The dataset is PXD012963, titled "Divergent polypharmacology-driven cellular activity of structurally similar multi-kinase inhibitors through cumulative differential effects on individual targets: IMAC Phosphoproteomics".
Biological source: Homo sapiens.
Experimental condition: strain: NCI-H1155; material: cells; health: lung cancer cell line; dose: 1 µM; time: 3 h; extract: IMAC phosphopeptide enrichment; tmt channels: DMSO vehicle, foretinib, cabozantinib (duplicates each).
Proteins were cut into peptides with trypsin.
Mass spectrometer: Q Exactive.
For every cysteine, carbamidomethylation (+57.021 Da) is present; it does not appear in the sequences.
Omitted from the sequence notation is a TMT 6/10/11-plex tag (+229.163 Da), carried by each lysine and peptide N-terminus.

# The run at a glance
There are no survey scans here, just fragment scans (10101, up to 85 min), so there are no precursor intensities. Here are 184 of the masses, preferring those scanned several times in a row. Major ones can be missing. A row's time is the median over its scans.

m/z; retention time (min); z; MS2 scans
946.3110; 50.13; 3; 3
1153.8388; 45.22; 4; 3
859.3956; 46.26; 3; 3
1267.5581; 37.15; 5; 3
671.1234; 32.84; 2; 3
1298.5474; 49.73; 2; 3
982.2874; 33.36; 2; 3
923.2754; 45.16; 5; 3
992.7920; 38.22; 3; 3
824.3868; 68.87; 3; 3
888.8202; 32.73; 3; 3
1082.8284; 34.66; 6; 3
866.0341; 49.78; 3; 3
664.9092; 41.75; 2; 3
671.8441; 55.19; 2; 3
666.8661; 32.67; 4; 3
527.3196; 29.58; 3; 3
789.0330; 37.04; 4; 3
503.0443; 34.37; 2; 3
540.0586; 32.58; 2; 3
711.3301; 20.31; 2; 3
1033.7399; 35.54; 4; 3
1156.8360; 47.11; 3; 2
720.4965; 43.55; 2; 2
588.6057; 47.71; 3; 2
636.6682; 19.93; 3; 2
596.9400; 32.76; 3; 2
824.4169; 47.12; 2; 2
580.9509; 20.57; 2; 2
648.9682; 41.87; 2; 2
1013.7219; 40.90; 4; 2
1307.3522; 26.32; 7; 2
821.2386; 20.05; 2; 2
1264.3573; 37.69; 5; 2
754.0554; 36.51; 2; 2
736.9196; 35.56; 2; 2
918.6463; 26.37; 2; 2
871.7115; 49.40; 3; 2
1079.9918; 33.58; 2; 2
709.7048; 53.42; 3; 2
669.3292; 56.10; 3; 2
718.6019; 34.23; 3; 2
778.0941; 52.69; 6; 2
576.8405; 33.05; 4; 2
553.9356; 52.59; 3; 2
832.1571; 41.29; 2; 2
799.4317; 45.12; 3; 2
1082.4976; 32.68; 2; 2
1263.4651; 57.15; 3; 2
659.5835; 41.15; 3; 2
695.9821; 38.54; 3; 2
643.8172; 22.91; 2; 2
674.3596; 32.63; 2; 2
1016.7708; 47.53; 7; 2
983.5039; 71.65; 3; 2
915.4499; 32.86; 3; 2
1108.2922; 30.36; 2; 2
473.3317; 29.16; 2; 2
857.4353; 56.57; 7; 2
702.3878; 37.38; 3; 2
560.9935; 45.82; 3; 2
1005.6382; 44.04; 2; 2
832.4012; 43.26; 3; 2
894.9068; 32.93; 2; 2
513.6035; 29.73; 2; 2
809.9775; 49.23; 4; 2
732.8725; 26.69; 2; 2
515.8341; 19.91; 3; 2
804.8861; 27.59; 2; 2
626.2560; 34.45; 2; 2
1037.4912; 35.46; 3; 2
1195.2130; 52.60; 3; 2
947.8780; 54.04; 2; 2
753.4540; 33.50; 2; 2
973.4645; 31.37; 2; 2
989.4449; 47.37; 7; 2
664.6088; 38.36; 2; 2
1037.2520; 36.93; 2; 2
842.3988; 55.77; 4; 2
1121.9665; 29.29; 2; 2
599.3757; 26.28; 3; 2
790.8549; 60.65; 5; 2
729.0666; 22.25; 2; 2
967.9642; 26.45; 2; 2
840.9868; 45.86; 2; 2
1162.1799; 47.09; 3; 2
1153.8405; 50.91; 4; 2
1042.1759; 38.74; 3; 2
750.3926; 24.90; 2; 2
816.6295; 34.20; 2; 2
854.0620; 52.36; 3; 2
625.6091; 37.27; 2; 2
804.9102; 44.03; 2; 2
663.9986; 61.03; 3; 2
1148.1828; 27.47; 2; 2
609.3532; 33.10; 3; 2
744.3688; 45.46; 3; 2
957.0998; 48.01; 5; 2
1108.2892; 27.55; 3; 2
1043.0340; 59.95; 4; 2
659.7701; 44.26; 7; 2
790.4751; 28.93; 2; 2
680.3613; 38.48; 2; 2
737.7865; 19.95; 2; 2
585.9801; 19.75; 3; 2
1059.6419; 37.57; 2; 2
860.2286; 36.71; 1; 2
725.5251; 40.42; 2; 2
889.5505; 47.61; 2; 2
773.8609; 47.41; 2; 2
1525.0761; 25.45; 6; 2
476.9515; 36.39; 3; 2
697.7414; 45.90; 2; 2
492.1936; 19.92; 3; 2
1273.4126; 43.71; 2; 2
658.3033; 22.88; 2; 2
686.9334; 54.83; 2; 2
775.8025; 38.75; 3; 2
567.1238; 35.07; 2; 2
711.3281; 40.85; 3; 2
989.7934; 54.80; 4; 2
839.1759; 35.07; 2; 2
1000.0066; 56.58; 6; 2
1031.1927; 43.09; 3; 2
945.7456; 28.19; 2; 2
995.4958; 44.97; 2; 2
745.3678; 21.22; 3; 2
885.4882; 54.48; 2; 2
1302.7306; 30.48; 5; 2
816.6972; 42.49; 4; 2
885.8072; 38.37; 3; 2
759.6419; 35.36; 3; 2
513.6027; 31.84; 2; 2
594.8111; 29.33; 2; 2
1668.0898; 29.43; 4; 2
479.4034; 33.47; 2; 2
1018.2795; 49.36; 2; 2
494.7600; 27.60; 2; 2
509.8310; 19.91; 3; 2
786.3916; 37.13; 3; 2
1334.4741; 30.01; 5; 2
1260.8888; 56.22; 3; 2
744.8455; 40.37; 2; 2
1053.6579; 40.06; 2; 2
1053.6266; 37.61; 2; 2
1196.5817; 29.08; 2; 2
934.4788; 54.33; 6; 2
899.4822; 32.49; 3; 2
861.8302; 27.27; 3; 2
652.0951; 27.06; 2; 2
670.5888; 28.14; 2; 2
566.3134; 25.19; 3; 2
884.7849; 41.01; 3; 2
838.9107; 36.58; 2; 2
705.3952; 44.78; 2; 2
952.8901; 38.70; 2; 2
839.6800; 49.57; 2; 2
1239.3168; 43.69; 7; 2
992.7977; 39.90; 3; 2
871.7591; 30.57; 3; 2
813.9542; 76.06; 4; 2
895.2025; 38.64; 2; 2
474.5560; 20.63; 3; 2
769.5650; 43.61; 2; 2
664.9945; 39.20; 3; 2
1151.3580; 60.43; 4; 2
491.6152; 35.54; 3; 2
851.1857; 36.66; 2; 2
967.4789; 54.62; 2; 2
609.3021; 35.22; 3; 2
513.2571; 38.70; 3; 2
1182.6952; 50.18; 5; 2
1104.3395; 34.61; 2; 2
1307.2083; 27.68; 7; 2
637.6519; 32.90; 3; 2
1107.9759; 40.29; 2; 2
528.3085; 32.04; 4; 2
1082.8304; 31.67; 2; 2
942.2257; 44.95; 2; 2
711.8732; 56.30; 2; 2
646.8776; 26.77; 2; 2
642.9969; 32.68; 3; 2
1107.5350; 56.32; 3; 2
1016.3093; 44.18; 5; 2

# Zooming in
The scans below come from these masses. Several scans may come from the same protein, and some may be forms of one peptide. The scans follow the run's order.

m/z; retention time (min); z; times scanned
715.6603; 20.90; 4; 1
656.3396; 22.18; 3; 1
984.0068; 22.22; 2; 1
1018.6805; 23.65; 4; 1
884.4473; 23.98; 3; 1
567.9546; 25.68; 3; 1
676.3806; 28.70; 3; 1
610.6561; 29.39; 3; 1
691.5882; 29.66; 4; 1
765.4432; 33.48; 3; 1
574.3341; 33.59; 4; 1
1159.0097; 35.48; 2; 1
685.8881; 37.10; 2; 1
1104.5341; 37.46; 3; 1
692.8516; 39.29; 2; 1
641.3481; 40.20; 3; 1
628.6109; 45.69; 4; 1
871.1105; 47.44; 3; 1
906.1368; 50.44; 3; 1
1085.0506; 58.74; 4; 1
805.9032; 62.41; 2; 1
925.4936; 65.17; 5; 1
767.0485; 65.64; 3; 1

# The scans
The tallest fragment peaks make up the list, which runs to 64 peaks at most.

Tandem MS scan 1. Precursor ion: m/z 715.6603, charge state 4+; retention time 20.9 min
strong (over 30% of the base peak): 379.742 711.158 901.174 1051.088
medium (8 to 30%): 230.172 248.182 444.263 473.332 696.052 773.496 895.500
Matches:
1. KADKESRPENEEERPK via the M+1 peak [0.80]
2. another sequence or form [0.20]
Source protein: Protein XRP2 (RP2, O75695), if the peptide is right
Ion assignments:
intact tag	230.172
y4^2	379.742
y5^2	444.263
y2	473.332
y13^3	696.052
p-NH3^4	711.158
b3	773.496
b12^2	1051.088

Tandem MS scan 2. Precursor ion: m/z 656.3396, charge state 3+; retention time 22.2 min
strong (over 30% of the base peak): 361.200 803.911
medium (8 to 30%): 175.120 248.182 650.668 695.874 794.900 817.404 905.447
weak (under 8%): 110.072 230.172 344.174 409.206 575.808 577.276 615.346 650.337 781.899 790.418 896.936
Matches:
1. NRDSDKTDTDWR [0.90]
Source protein: Eukaryotic translation initiation factor 4B (EIF4B, P23588)
Ion assignments:
y1	175.120
intact tag	230.172
y2-NH3	344.174
y2	361.200
b5^2	409.206
y7^2	575.808
y4	577.276
b3	615.346
p-H2O^3	650.337
p-NH3^3	650.668
b8^2	695.874
b10-H2O^2	794.900
b10^2	803.911
b5	817.404

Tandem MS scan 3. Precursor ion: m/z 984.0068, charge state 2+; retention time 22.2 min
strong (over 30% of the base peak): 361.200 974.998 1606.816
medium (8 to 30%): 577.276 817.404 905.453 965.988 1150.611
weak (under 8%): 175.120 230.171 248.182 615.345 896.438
Same neutral mass as scan 2, at another charge and at about the same time. Shared peaks include scan 2's b3, b5, y1, y2 and y4.
Matches:
1. NRDSDKTDTDWR [0.90]
Source protein: Eukaryotic translation initiation factor 4B (EIF4B, P23588)
Ion assignments:
y1	175.120
intact tag	230.171
y2	361.200
y4	577.276
b3	615.345
b5	817.404
p-H2O^2	974.998
y7	1150.611
b10	1606.816

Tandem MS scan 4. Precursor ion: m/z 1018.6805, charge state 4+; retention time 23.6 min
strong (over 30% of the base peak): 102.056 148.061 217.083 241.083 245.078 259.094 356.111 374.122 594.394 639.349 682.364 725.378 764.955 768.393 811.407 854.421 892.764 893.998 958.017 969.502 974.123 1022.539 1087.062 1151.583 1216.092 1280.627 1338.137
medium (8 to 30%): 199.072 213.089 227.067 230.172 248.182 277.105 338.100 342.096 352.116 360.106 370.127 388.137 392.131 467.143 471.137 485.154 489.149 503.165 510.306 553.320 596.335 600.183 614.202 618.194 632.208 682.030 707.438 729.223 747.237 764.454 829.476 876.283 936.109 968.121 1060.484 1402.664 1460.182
Matches:
1. KKNEPEDEEEEEEEEDEDEEEEDEDEE [0.99]
Source protein: High mobility group protein B2 (HMGB2, P26583)
Ion assignments:
Imm-E	102.056
y1	148.061
internal-ED-CO	217.083
internal-ED-H2O	227.067
intact tag	230.172
internal-ED	245.078
y2-H2O	259.094
y2	277.105
internal-DED-H2O	342.096
internal-DED	360.106
internal-EEE-H2O	370.127
y3-H2O	374.122
internal-EEE	388.137
y3	392.131
internal-EDED	489.149
y4-H2O	503.165
b7^3	510.306
b8^3	553.320
b4^2	594.394
b9^3	596.335
y5-H2O	618.194
b10^3	639.349
b11^3	682.364
b6^2	707.438
b12^3	725.378
y6-H2O	747.237
b7^2	764.955
b13^3	768.393
b14^3	811.407
b8^2	829.476
b15^3	854.421
y7-H2O	876.283
b16^3	892.764
b9^2	893.998
b18^3	974.123

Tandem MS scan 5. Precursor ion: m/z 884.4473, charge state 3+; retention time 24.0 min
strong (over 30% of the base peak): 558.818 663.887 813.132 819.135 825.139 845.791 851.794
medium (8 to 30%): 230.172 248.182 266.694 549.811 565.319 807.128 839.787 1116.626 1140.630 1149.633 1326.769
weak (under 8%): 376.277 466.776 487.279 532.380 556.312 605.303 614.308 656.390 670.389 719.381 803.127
Matches:
1. TSS(ph)KESS(ph)PIPSPTSDRK [0.25]
2. TS(ph)SKESS(ph)PIPSPTSDRK [0.20]
3. T(ph)SSKESS(ph)PIPSPTSDRK [0.15]
4. TSSKES(ph)S(ph)PIPSPTSDRK [0.15]
5. another sequence or form [0.25]
The doubt is over which residue is modified.
Source protein: Spectrin beta chain, non-erythrocytic 1 (SPTBN1, Q01082), if the peptide is right
Ion assignments (top candidate):
intact tag	230.172
y2^2	266.694
y1	376.277
y6^2	466.776
b3-H3PO4	487.279
y2	532.380
y8-H2O^2	549.811
y8^2	558.818
b7-H3PO4^2	614.308
y10^2	663.887
b9-H3PO4^2	719.381
p-H3PO4^3	851.794
y8	1116.626
y10	1326.769

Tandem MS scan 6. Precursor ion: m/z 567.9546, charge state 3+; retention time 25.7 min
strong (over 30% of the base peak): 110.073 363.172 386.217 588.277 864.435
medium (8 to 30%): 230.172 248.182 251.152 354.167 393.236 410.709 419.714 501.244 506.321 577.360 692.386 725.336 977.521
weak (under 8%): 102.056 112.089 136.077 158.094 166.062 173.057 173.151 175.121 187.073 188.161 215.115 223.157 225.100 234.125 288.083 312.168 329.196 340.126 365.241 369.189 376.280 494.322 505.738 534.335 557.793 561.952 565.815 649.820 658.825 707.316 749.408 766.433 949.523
Matches:
1. YLADGDLHSDGPGR [0.99]
Source protein: Claspin (CLSPN, Q9HAW4)
Ion assignments:
Imm-H	110.073
Imm-R-NH3	112.089
Imm-Y	136.077
y1-NH3	158.094
internal-DG	173.057
y1	175.121
internal-AD	187.073
y2-NH3	215.115
internal-LH-CO	223.157
internal-HS	225.100
intact tag	230.172
internal-LH	251.152
internal-DGD	288.083
y3-NH3	312.168
y3	329.196
internal-HSD	340.126
y7-H2O^2	354.167
y7^2	363.172
a1	365.241
y4-NH3	369.189
y4	386.217
b1	393.236
y8-H2O^2	410.709
y8^2	419.714
y5	501.244
y10^2	505.738
b2	506.321
b8^2	557.793
p-H2O^3	561.952
b3	577.360
y6	588.277
b10-H2O^2	649.820
b10^2	658.825
b4	692.386
y7	725.336
b5	749.408
b6	864.435
a7	949.523
b7	977.521

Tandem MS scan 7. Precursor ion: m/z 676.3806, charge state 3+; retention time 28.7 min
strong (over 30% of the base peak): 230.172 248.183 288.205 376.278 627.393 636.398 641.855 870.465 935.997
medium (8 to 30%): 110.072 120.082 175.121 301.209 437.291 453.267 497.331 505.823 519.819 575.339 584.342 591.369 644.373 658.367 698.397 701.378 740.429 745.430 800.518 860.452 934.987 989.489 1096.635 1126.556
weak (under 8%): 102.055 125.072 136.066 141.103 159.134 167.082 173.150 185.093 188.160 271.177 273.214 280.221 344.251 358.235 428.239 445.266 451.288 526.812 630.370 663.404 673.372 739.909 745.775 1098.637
Matches:
1. KQWHEDITQDLR [0.99]
Source protein: Histone acetyltransferase p300 (EP300, Q09472)
Ion assignments:
Imm-E	102.055
Imm-H	110.072
y1	175.121
intact tag	230.172
y2-NH3	271.177
y2	288.205
b3^2	451.288
b4^2	519.819
b5-H2O^2	575.339
b5^2	584.342
b6^2	641.855
b7^2	698.397
b8-H2O^2	739.909
y6	745.430
y7	860.452
b10^2	870.465
y8	989.489
y9	1126.556

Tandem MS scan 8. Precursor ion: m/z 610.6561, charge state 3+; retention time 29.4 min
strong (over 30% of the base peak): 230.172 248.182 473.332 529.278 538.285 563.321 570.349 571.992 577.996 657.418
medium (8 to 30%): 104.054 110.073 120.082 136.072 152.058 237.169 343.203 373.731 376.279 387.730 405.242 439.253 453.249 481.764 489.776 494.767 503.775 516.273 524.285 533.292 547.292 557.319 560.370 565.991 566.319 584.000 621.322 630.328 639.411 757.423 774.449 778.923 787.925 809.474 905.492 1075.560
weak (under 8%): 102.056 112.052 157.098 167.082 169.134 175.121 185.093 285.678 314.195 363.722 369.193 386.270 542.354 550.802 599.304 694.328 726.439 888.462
Matches:
1. RGPSFMTS(ph)PSPK [0.98]
Source protein: Claspin (CLSPN, Q9HAW4)
Ion assignments:
Imm-M	104.054
Imm-F	120.082
internal-PS-CO	157.098
internal-PS-H2O	167.082
internal-PS	185.093
intact tag	230.172
y2^2	237.169
b4^2	314.195
y5-H3PO4^2	363.722
y1	376.279
b1	386.270
b5^2	387.730
b6^2	453.249
y2	473.332
b7-H2O^2	494.767
b7^2	503.775
b8-H3PO4^2	538.285
y3-H2O	542.354
y3	560.370
p-H3PO4^3	577.996
b10-H3PO4^2	630.328
y4-H2O	639.411
y4	657.418
y10^2	694.328
y5-H3PO4	726.439
b5-NH3	757.423
b5	774.449
b6-NH3	888.462
b6	905.492
b8-H3PO4	1075.560

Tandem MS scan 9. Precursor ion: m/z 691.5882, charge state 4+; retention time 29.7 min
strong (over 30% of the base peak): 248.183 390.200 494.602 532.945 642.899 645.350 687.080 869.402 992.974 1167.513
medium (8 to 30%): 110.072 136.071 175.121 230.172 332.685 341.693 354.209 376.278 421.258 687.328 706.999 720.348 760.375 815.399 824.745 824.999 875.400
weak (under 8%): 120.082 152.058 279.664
Matches:
1. YRDDMVKDDYEDDSHVFR [0.99]
Source protein: Intracellular hyaluronan-binding protein 4 (HABP4, Q5JVS0)
Ion assignments:
Imm-H	110.072
Imm-F	120.082
y1	175.121
intact tag	230.172
y4^2	279.664
b3^2	332.685
b4^2	390.200
y3	421.258
b8^3	494.602
b9^3	532.945
y5	645.350
p-H2O^4	687.080
p-NH3^4	687.328
b13^3	706.999
y6	760.375
y12-NH3^2	869.402
y7	875.400
y14^2	992.974
y9	1167.513

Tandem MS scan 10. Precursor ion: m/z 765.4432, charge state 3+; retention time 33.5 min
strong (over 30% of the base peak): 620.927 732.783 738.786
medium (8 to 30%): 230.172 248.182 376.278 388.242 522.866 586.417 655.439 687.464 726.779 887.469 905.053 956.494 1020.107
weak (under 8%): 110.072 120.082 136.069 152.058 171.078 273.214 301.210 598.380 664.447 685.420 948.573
Matches:
1. ASPLSSDS(ph)PVKTPIK [0.98]
Source protein: C2 domain-containing protein 2 (C2CD2, Q9Y426)
Ion assignments:
intact tag	230.172
a1	273.214
b1	301.210
y1	376.278
b2	388.242
y5^2	522.866
y3	586.417
b4	598.380
y7^2	620.927
y8-H3PO4^2	655.439
y4	687.464
p-H3PO4^3	732.783
b7	887.469
y13-H3PO4^2	905.053
y14-H3PO4^2	948.573
b8-H3PO4	956.494

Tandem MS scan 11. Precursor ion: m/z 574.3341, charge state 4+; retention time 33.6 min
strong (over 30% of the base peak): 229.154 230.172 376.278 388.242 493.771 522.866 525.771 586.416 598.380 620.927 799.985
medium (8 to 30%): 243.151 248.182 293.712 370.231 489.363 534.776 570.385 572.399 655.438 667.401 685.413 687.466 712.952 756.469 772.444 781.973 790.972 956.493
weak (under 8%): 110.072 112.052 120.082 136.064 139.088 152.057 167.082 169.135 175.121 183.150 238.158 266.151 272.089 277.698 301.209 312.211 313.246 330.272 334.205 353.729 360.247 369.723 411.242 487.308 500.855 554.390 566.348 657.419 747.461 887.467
Same neutral mass as scan 10, in a different charge state and at about the same time. Recurring here: that scan's b2, b4, b7, y1, y3, y4, y5^2 and y7^2.
Matches:
1. ASPLSSDS(ph)PVKTPIK [0.99]
Source protein: C2 domain-containing protein 2 (C2CD2, Q9Y426)
Ion assignments:
intact tag	230.172
y3^2	293.712
b1	301.209
a2	360.247
b2-H2O	370.231
y1	376.278
b2	388.242
y2	489.363
y5^2	522.866
internal-PVK	554.390
a4	570.385
y6^2	572.399
y3	586.416
b4	598.380
y7^2	620.927
y8-H3PO4^2	655.438
a5	657.419
b5-H2O	667.401
b5	685.413
y4	687.466
y9-H3PO4^2	712.952
y10-H3PO4^2	756.469
b6	772.444
y11-H3PO4^2	799.985
b7	887.467
b8-H3PO4	956.493

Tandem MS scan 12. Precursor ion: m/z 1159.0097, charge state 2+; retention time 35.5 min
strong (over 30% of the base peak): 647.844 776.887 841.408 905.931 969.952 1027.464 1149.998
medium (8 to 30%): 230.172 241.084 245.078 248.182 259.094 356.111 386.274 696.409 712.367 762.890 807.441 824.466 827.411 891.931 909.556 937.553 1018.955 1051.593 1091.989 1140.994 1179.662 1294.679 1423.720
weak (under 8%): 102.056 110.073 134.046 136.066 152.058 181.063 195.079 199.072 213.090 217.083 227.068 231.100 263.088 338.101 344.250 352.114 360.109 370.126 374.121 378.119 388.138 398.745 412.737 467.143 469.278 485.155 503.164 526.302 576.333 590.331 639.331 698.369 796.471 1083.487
Matches:
1. RYFQINQDEEEEEDED [0.99]
Source protein: Large ribosomal subunit protein eL22 (RPL22, P35268)
Ion assignments:
Imm-E	102.056
y1	134.046
intact tag	230.172
internal-EE-CO	231.100
internal-EE-H2O	241.084
y2-H2O	245.078
internal-EE	259.094
y2	263.088
internal-DEE-H2O	356.111
y3-H2O	360.109
internal-EEE-H2O	370.126
internal-DEE	374.121
y3	378.119
b1	386.274
internal-EEE	388.138
internal-DEEE	503.164
b8-NH3^2	639.331
b8^2	647.844
b3	696.409
b9^2	712.367
b10^2	776.887
a4	796.471
b4-NH3	807.441
b4	824.466
b11^2	841.408
b12^2	905.931
a5	909.556
b5	937.553
b14-H2O^2	1018.955
b6	1051.593
b15-H2O^2	1083.487
p-H2O^2	1149.998
b7	1179.662
b8	1294.679
b9	1423.720

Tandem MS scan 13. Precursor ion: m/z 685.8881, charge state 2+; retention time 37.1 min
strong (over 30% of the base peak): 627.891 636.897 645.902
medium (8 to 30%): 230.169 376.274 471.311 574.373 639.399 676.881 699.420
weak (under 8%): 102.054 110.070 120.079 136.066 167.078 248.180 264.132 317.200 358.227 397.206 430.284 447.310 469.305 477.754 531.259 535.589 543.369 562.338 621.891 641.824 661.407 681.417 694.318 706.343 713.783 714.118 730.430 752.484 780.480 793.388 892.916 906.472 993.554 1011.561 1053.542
Matches:
1. SLLS(ph)SPTK [0.85]
2. SLLSS(ph)PTK [0.10]
The doubt is over which residue is modified.
Source protein: A-kinase anchor protein 1, mitochondrial (AKAP1, Q92667)
Ion assignments (top candidate):
intact tag	230.169
b1	317.200
y1	376.274
b2	430.284
b3	543.369
y3	574.373
p-H3PO4^2	636.897
y4	661.407
p-H2O^2	676.881
b5-H3PO4	699.420
y5-H3PO4	730.430

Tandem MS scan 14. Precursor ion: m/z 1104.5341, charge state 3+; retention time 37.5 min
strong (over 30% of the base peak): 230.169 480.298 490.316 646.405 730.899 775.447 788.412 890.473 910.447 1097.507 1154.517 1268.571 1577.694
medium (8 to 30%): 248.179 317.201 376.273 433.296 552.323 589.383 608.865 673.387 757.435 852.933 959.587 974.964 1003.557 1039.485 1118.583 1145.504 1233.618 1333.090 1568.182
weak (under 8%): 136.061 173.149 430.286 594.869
Matches:
1. SLGKDGSLEDDEDEEDDLDEGVGGK via the M+1 peak [0.99]
Source protein: General transcription factor 3C polypeptide 1 (GTF3C1, Q12789)
Ion assignments:
intact tag	230.169
b1	317.201
y1	376.273
b2	430.286
y2	433.296
b5^2	480.298
y3	490.316
b7^2	552.323
y4	589.383
b8^2	608.865
y5	646.405
b9^2	673.387
b10^2	730.899
y6-H2O	757.435
y6	775.447
b11^2	788.412
b12^2	852.933
y7	890.473
b13^2	910.447
b5	959.587
b14^2	974.964
y8	1003.557
b15^2	1039.485
y9	1118.583
b17-H2O^2	1145.504
b17^2	1154.517
y10	1233.618
b19^2	1268.571
b20^2	1333.090

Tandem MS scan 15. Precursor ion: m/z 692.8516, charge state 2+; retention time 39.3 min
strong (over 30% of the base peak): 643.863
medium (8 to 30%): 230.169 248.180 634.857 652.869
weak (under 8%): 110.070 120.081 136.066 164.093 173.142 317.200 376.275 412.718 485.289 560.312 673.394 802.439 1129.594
Matches:
1. SVS(ph)ELSLQGR [0.80]
2. S(ph)VSELSLQGR [0.05]
The doubt is over which residue is modified.
Source protein: Ras-interacting protein 1 (RASIP1, Q5U651)
Ion assignments (top candidate):
intact tag	230.169
b1	317.200
b3-H3PO4	485.289
y5	560.312
p-H3PO4^2	643.863
y6	673.394
y7	802.439

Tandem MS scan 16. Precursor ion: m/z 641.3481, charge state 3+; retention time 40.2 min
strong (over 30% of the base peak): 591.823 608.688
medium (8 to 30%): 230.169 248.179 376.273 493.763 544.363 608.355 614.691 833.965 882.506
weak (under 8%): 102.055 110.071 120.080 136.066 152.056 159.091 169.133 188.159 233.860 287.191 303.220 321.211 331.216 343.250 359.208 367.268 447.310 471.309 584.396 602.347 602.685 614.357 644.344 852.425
Matches:
1. TPESWRLT(ph)PPAK via the M+1 peak [0.99]
Source protein: Forkhead box protein M1 (FOXM1, Q08050)
Ion assignments:
Imm-E	102.055
Imm-W	159.091
intact tag	230.169
a1	303.220
y4^2	321.211
b1	331.216
y1	376.273
y2	447.310
b6^2	493.763
y3	544.363
b8-H3PO4^2	591.823
p-H3PO4^3	608.355
p-H3PO4^3 M+1	608.688
b4	644.344

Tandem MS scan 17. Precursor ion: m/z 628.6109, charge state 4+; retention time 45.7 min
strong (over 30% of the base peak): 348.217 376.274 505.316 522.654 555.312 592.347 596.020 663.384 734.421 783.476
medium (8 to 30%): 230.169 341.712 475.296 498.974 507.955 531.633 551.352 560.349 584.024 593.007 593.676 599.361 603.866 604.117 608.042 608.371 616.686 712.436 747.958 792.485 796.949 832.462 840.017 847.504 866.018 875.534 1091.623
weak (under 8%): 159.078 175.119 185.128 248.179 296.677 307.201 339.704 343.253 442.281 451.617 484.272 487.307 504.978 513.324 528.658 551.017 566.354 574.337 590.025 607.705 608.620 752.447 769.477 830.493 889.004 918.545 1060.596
Matches:
1. RVQS(ph)AEKLAAALAASEK via the M+1 peak [0.99]
Source protein: Microtubule-associated serine/threonine-protein kinase 2 (MAST2, Q6P0Q8)
Ion assignments:
internal-LA	185.128
intact tag	230.169
y3^2	296.677
b3^2	307.201
b4-H3PO4^2	341.712
y1	376.274
b8^3	484.272
y2-H2O	487.307
y2	505.316
b9^3	507.955
b10^3	531.633
b11^3	555.312
y3-H2O	574.337
y3	592.347
b12^3	593.007
p-H3PO4^4	603.866
p-H3PO4^4 M+1	604.117
b13^3	616.686
y4	663.384
b9-H3PO4^2	712.436
y5	734.421
b10-H3PO4^2	747.958
b11-H3PO4^2	783.476
b10^2	796.949
y12^2	830.493
b11^2	832.462
b12-H3PO4^2	840.017
y6	847.504
y13^2	866.018
b13-H3PO4^2	875.534
b12^2	889.004
y7	918.545

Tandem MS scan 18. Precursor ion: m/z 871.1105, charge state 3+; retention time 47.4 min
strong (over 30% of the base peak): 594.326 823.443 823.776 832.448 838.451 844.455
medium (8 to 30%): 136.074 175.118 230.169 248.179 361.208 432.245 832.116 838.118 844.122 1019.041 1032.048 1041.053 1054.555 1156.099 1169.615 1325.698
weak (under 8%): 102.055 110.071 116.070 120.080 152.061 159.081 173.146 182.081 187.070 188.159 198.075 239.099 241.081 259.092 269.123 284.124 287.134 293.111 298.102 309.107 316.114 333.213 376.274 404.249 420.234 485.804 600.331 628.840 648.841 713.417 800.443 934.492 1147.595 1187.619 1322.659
Matches:
1. MAPALSGANLTS(ph)PRVPLSAYER via the M+1 peak [0.85]
2. another sequence or form [0.15]
Source protein: Serine/arginine repetitive matrix protein 2 (SRRM2, Q9UQ35)
Ion assignments:
Imm-E	102.055
Imm-Y	136.074
y1	175.118
intact tag	230.169
y2-NH3	287.134
a1	333.213
b1	361.208
a2	404.249
b2	432.245
y10^2	594.326
b4	600.331
y11-H3PO4^2	628.840
b5	713.417
b6	800.443
p-H3PO4^3	838.118
p-H3PO4^3 M+1	838.451
y8	934.492
y20-H3PO4^2	1041.053
b21-H3PO4^2	1169.615
b12-H3PO4	1325.698

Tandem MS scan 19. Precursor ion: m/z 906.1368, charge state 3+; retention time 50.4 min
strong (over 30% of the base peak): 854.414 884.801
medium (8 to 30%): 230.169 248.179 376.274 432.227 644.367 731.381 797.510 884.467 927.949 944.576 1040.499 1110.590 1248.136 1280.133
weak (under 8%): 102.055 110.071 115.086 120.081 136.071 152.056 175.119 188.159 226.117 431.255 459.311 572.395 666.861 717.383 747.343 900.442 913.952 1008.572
Matches:
1. SDWEVKEEMDFPQLM(ox)K via the M+1 peak [0.99]
Source protein: Eukaryotic translation initiation factor 3 subunit D (EIF3D, O15371)
Ion assignments:
Imm-E	102.055
Imm-F	120.081
intact tag	230.169
y1	376.274
y5^2	431.255
b2	432.227
y2-CH4SO	459.311
y3-CH4SO	572.395
b7^2	666.861
b8^2	731.381
b4	747.343
y5-CH4SO	797.510
b10^2	854.414
p-CH4SO^3	884.467
p-CH4SO^3 M+1	884.801
b11^2	927.949
y6-CH4SO	944.576
y6	1008.572
b13^2	1040.499

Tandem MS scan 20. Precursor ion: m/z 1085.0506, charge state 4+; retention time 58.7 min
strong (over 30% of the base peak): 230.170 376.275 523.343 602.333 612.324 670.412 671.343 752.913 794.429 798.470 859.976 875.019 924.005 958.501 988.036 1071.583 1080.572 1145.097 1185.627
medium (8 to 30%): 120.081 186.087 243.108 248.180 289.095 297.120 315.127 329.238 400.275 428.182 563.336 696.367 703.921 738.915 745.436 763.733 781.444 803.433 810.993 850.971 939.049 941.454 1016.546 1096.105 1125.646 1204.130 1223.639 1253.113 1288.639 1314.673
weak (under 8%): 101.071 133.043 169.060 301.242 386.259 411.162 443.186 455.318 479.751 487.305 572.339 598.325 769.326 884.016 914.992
Matches:
1. VASDS(ph)PKPALTLQQGQEFSAGGQNAENLCQFFK via the M+2 peak [0.80]
2. VASDS(ph)PKPALTLQQGQEFSAGGQN(deam)AENLCQFFK via the M+1 peak [0.15]
A deamidated peptide is hard to tell from a heavier isotope of the unmodified one.
Source protein: Cell division cycle-associated protein 2 (CDCA2, Q69YH5)
Ion assignments (top candidate):
Imm-Q	101.071
Imm-F	120.081
Imm-C(cam)	133.043
internal-QG	186.087
intact tag	230.170
internal-QN	243.108
internal-CQ	289.095
internal-GQE-H2O	297.120
a1	301.242
internal-GQE	315.127
b1	329.238
y1	376.275
b2	400.275
internal-QGQE	443.186
internal-PK	455.318
y5^2	479.751
b3	487.305
y2	523.343
b7-H3PO4^2	563.336
b4	602.333
b7^2	612.324
y3	670.412
b9^2	696.367
b10-H3PO4^2	703.921
b10^2	752.913
b5	769.326
y4-NH3	781.444
b11-H2O^2	794.429
y4	798.470
b11^2	803.433
b12-H3PO4^2	810.993
b12-H2O^2	850.971
b12^2	859.976
b13-H3PO4^2	875.019
b13-H2O^2	914.992
b13^2	924.005
b14-H3PO4^2	939.049
y15-H2O^2	941.454
y5	958.501
b14^2	988.036
b15^2	1016.546
y6	1071.583
b16^2	1080.572
b17-H3PO4^2	1096.105
b17^2	1145.097
y7	1185.627
b7	1223.639
y8	1314.673

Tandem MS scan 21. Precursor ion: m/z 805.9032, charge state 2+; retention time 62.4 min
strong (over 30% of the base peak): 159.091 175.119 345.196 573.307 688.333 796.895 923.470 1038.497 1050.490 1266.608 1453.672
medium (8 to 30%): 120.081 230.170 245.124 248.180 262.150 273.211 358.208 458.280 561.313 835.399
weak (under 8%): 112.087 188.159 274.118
Matches:
1. DLDDFQSWLSR [0.99]
Source protein: Spectrin beta chain, non-erythrocytic 1 (SPTBN1, Q01082)
Ion assignments:
Imm-R-NH3	112.087
Imm-F	120.081
Imm-W	159.091
y1	175.119
intact tag	230.170
y2-NH3	245.124
y2	262.150
internal-SW	274.118
b1	345.196
y3-NH3	358.208
b2	458.280
y4	561.313
b3	573.307
b4	688.333
p-H2O^2	796.895
b5	835.399
y7	923.470
y8	1038.497
b7	1050.490
y10	1266.608

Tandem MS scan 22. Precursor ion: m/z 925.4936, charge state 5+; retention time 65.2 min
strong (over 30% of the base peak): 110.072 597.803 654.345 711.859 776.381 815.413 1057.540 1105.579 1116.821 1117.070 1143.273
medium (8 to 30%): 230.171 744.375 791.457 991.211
Matches:
1. EQQEAIEHIDEVQNEIDRLNEQASEEILKVEQK via the M+2 peak [0.65]
2. EQQEAIEHIDEVQN(deam)EIDRLNEQASEEILKVEQK via the M+1 peak [0.10]
3. EQQEAIEHIDEVQNEIDRLN(deam)EQASEEILKVEQK via the M+1 peak [0.10]
4. another sequence or form [0.15]
A deamidated peptide is hard to tell from a heavier isotope of the unmodified one.
Source protein: Protein SET (SET, Q01105)
Ion assignments (top candidate):
Imm-H	110.072
intact tag	230.171
b8^2	597.803
b9^2	654.345
b10^2	711.859
b4	744.375
b11^2	776.381
y16^3	791.457
b5	815.413
y21^3	991.211
b7	1057.540

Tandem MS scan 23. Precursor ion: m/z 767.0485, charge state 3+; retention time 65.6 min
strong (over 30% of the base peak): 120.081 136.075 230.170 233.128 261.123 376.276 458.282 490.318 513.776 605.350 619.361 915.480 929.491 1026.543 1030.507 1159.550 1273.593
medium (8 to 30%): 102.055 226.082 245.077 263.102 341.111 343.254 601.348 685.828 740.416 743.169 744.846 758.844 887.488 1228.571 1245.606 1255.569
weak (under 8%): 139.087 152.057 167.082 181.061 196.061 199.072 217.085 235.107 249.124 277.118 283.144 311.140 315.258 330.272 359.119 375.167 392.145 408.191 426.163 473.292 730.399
Matches:
1. IDFYFDENPYFENK [0.99]
Source protein: Protein SET (SET, Q01105) (or a close relative)
Ion assignments:
Imm-E	102.055
Imm-F	120.081
Imm-Y	136.075
intact tag	230.170
internal-PY-CO	233.128
internal-DF-CO	235.107
internal-DE	245.077
internal-FE-CO	249.124
internal-PY	261.123
internal-DF	263.102
internal-FE	277.118
internal-FY-CO	283.144
internal-FY	311.140
a1	315.258
internal-DEN-H2O	341.111
b1	343.254
internal-DEN	359.119
internal-NPY	375.167
y1	376.276
internal-FDE	392.145
internal-PYF	408.191
internal-DFY	426.163
b2	458.282
y2-NH3	473.292
y2	490.318
y6^2	513.776
y3-H2O	601.348
b3	605.350
y3	619.361
a5	887.488
b5	915.480
y5	929.491
y6	1026.543
b6	1030.507
b7	1159.550
a8	1245.606
b8	1273.593

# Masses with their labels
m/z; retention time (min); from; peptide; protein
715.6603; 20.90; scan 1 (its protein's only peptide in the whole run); KADKESRPENEEERPK via the M+1 peak (uncertain); RP2, if the peptide is right (rests on one peptide)
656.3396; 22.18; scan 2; NRDSDKTDTDWR; EIF4B
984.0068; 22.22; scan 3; NRDSDKTDTDWR; EIF4B
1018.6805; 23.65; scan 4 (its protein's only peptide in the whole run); KKNEPEDEEEEEEEEDEDEEEEDEDEE; HMGB2 (rests on one peptide)
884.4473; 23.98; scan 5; TSS(ph)KESS(ph)PIPSPTSDRK (only a guess); SPTBN1, if the peptide is right
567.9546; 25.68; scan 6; YLADGDLHSDGPGR; CLSPN
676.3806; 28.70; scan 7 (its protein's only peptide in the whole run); KQWHEDITQDLR; EP300 (rests on one peptide)
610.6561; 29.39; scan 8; RGPSFMTS(ph)PSPK; CLSPN
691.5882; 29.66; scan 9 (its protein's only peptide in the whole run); YRDDMVKDDYEDDSHVFR; HABP4 (rests on one peptide)
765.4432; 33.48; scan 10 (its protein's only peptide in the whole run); ASPLSSDS(ph)PVKTPIK; C2CD2 (rests on one peptide)
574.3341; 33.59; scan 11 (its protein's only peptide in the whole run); ASPLSSDS(ph)PVKTPIK; C2CD2 (rests on one peptide)
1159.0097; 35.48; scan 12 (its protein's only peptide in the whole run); RYFQINQDEEEEEDED; RPL22 (rests on one peptide)
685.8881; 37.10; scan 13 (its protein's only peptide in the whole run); SLLS(ph)SPTK (site uncertain); AKAP1 (rests on one peptide)
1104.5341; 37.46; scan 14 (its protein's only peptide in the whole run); SLGKDGSLEDDEDEEDDLDEGVGGK via the M+1 peak; GTF3C1 (rests on one peptide)
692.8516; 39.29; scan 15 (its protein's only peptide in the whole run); SVS(ph)ELSLQGR (site uncertain); RASIP1 (rests on one peptide)
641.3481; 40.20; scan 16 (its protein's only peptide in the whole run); TPESWRLT(ph)PPAK via the M+1 peak; FOXM1 (rests on one peptide)
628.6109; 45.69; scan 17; RVQS(ph)AEKLAAALAASEK via the M+1 peak; MAST2
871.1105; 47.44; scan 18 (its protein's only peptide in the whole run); MAPALSGANLTS(ph)PRVPLSAYER via the M+1 peak; SRRM2 (rests on one peptide)
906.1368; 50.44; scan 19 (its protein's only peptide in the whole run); SDWEVKEEMDFPQLM(ox)K via the M+1 peak; EIF3D (rests on one peptide)
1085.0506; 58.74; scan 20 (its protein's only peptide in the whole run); VASDS(ph)PKPALTLQQGQEFSAGGQNAENLCQFFK via the M+2 peak (uncertain); CDCA2 (rests on one peptide)
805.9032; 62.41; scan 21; DLDDFQSWLSR; SPTBN1
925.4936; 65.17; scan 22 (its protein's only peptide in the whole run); EQQEAIEHIDEVQNEIDRLNEQASEEILKVEQK via the M+2 peak (uncertain); SET (rests on one peptide)
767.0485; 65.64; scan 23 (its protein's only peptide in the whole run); IDFYFDENPYFENK; SET (or a close relative) (rests on one peptide)

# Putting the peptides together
- Scans 6 and 8: 2 peptides of Claspin (CLSPN, Q9HAW4). These scans cover residues 1121-1134 and 1307-1318 of its 1339 residues.
- Scans 22 and 23: 2 peptides of Protein SET (SET, Q01105). These scans cover residues 40-72 and 137-150 of its 290 residues. 1 of the peptides could also come from a close relative.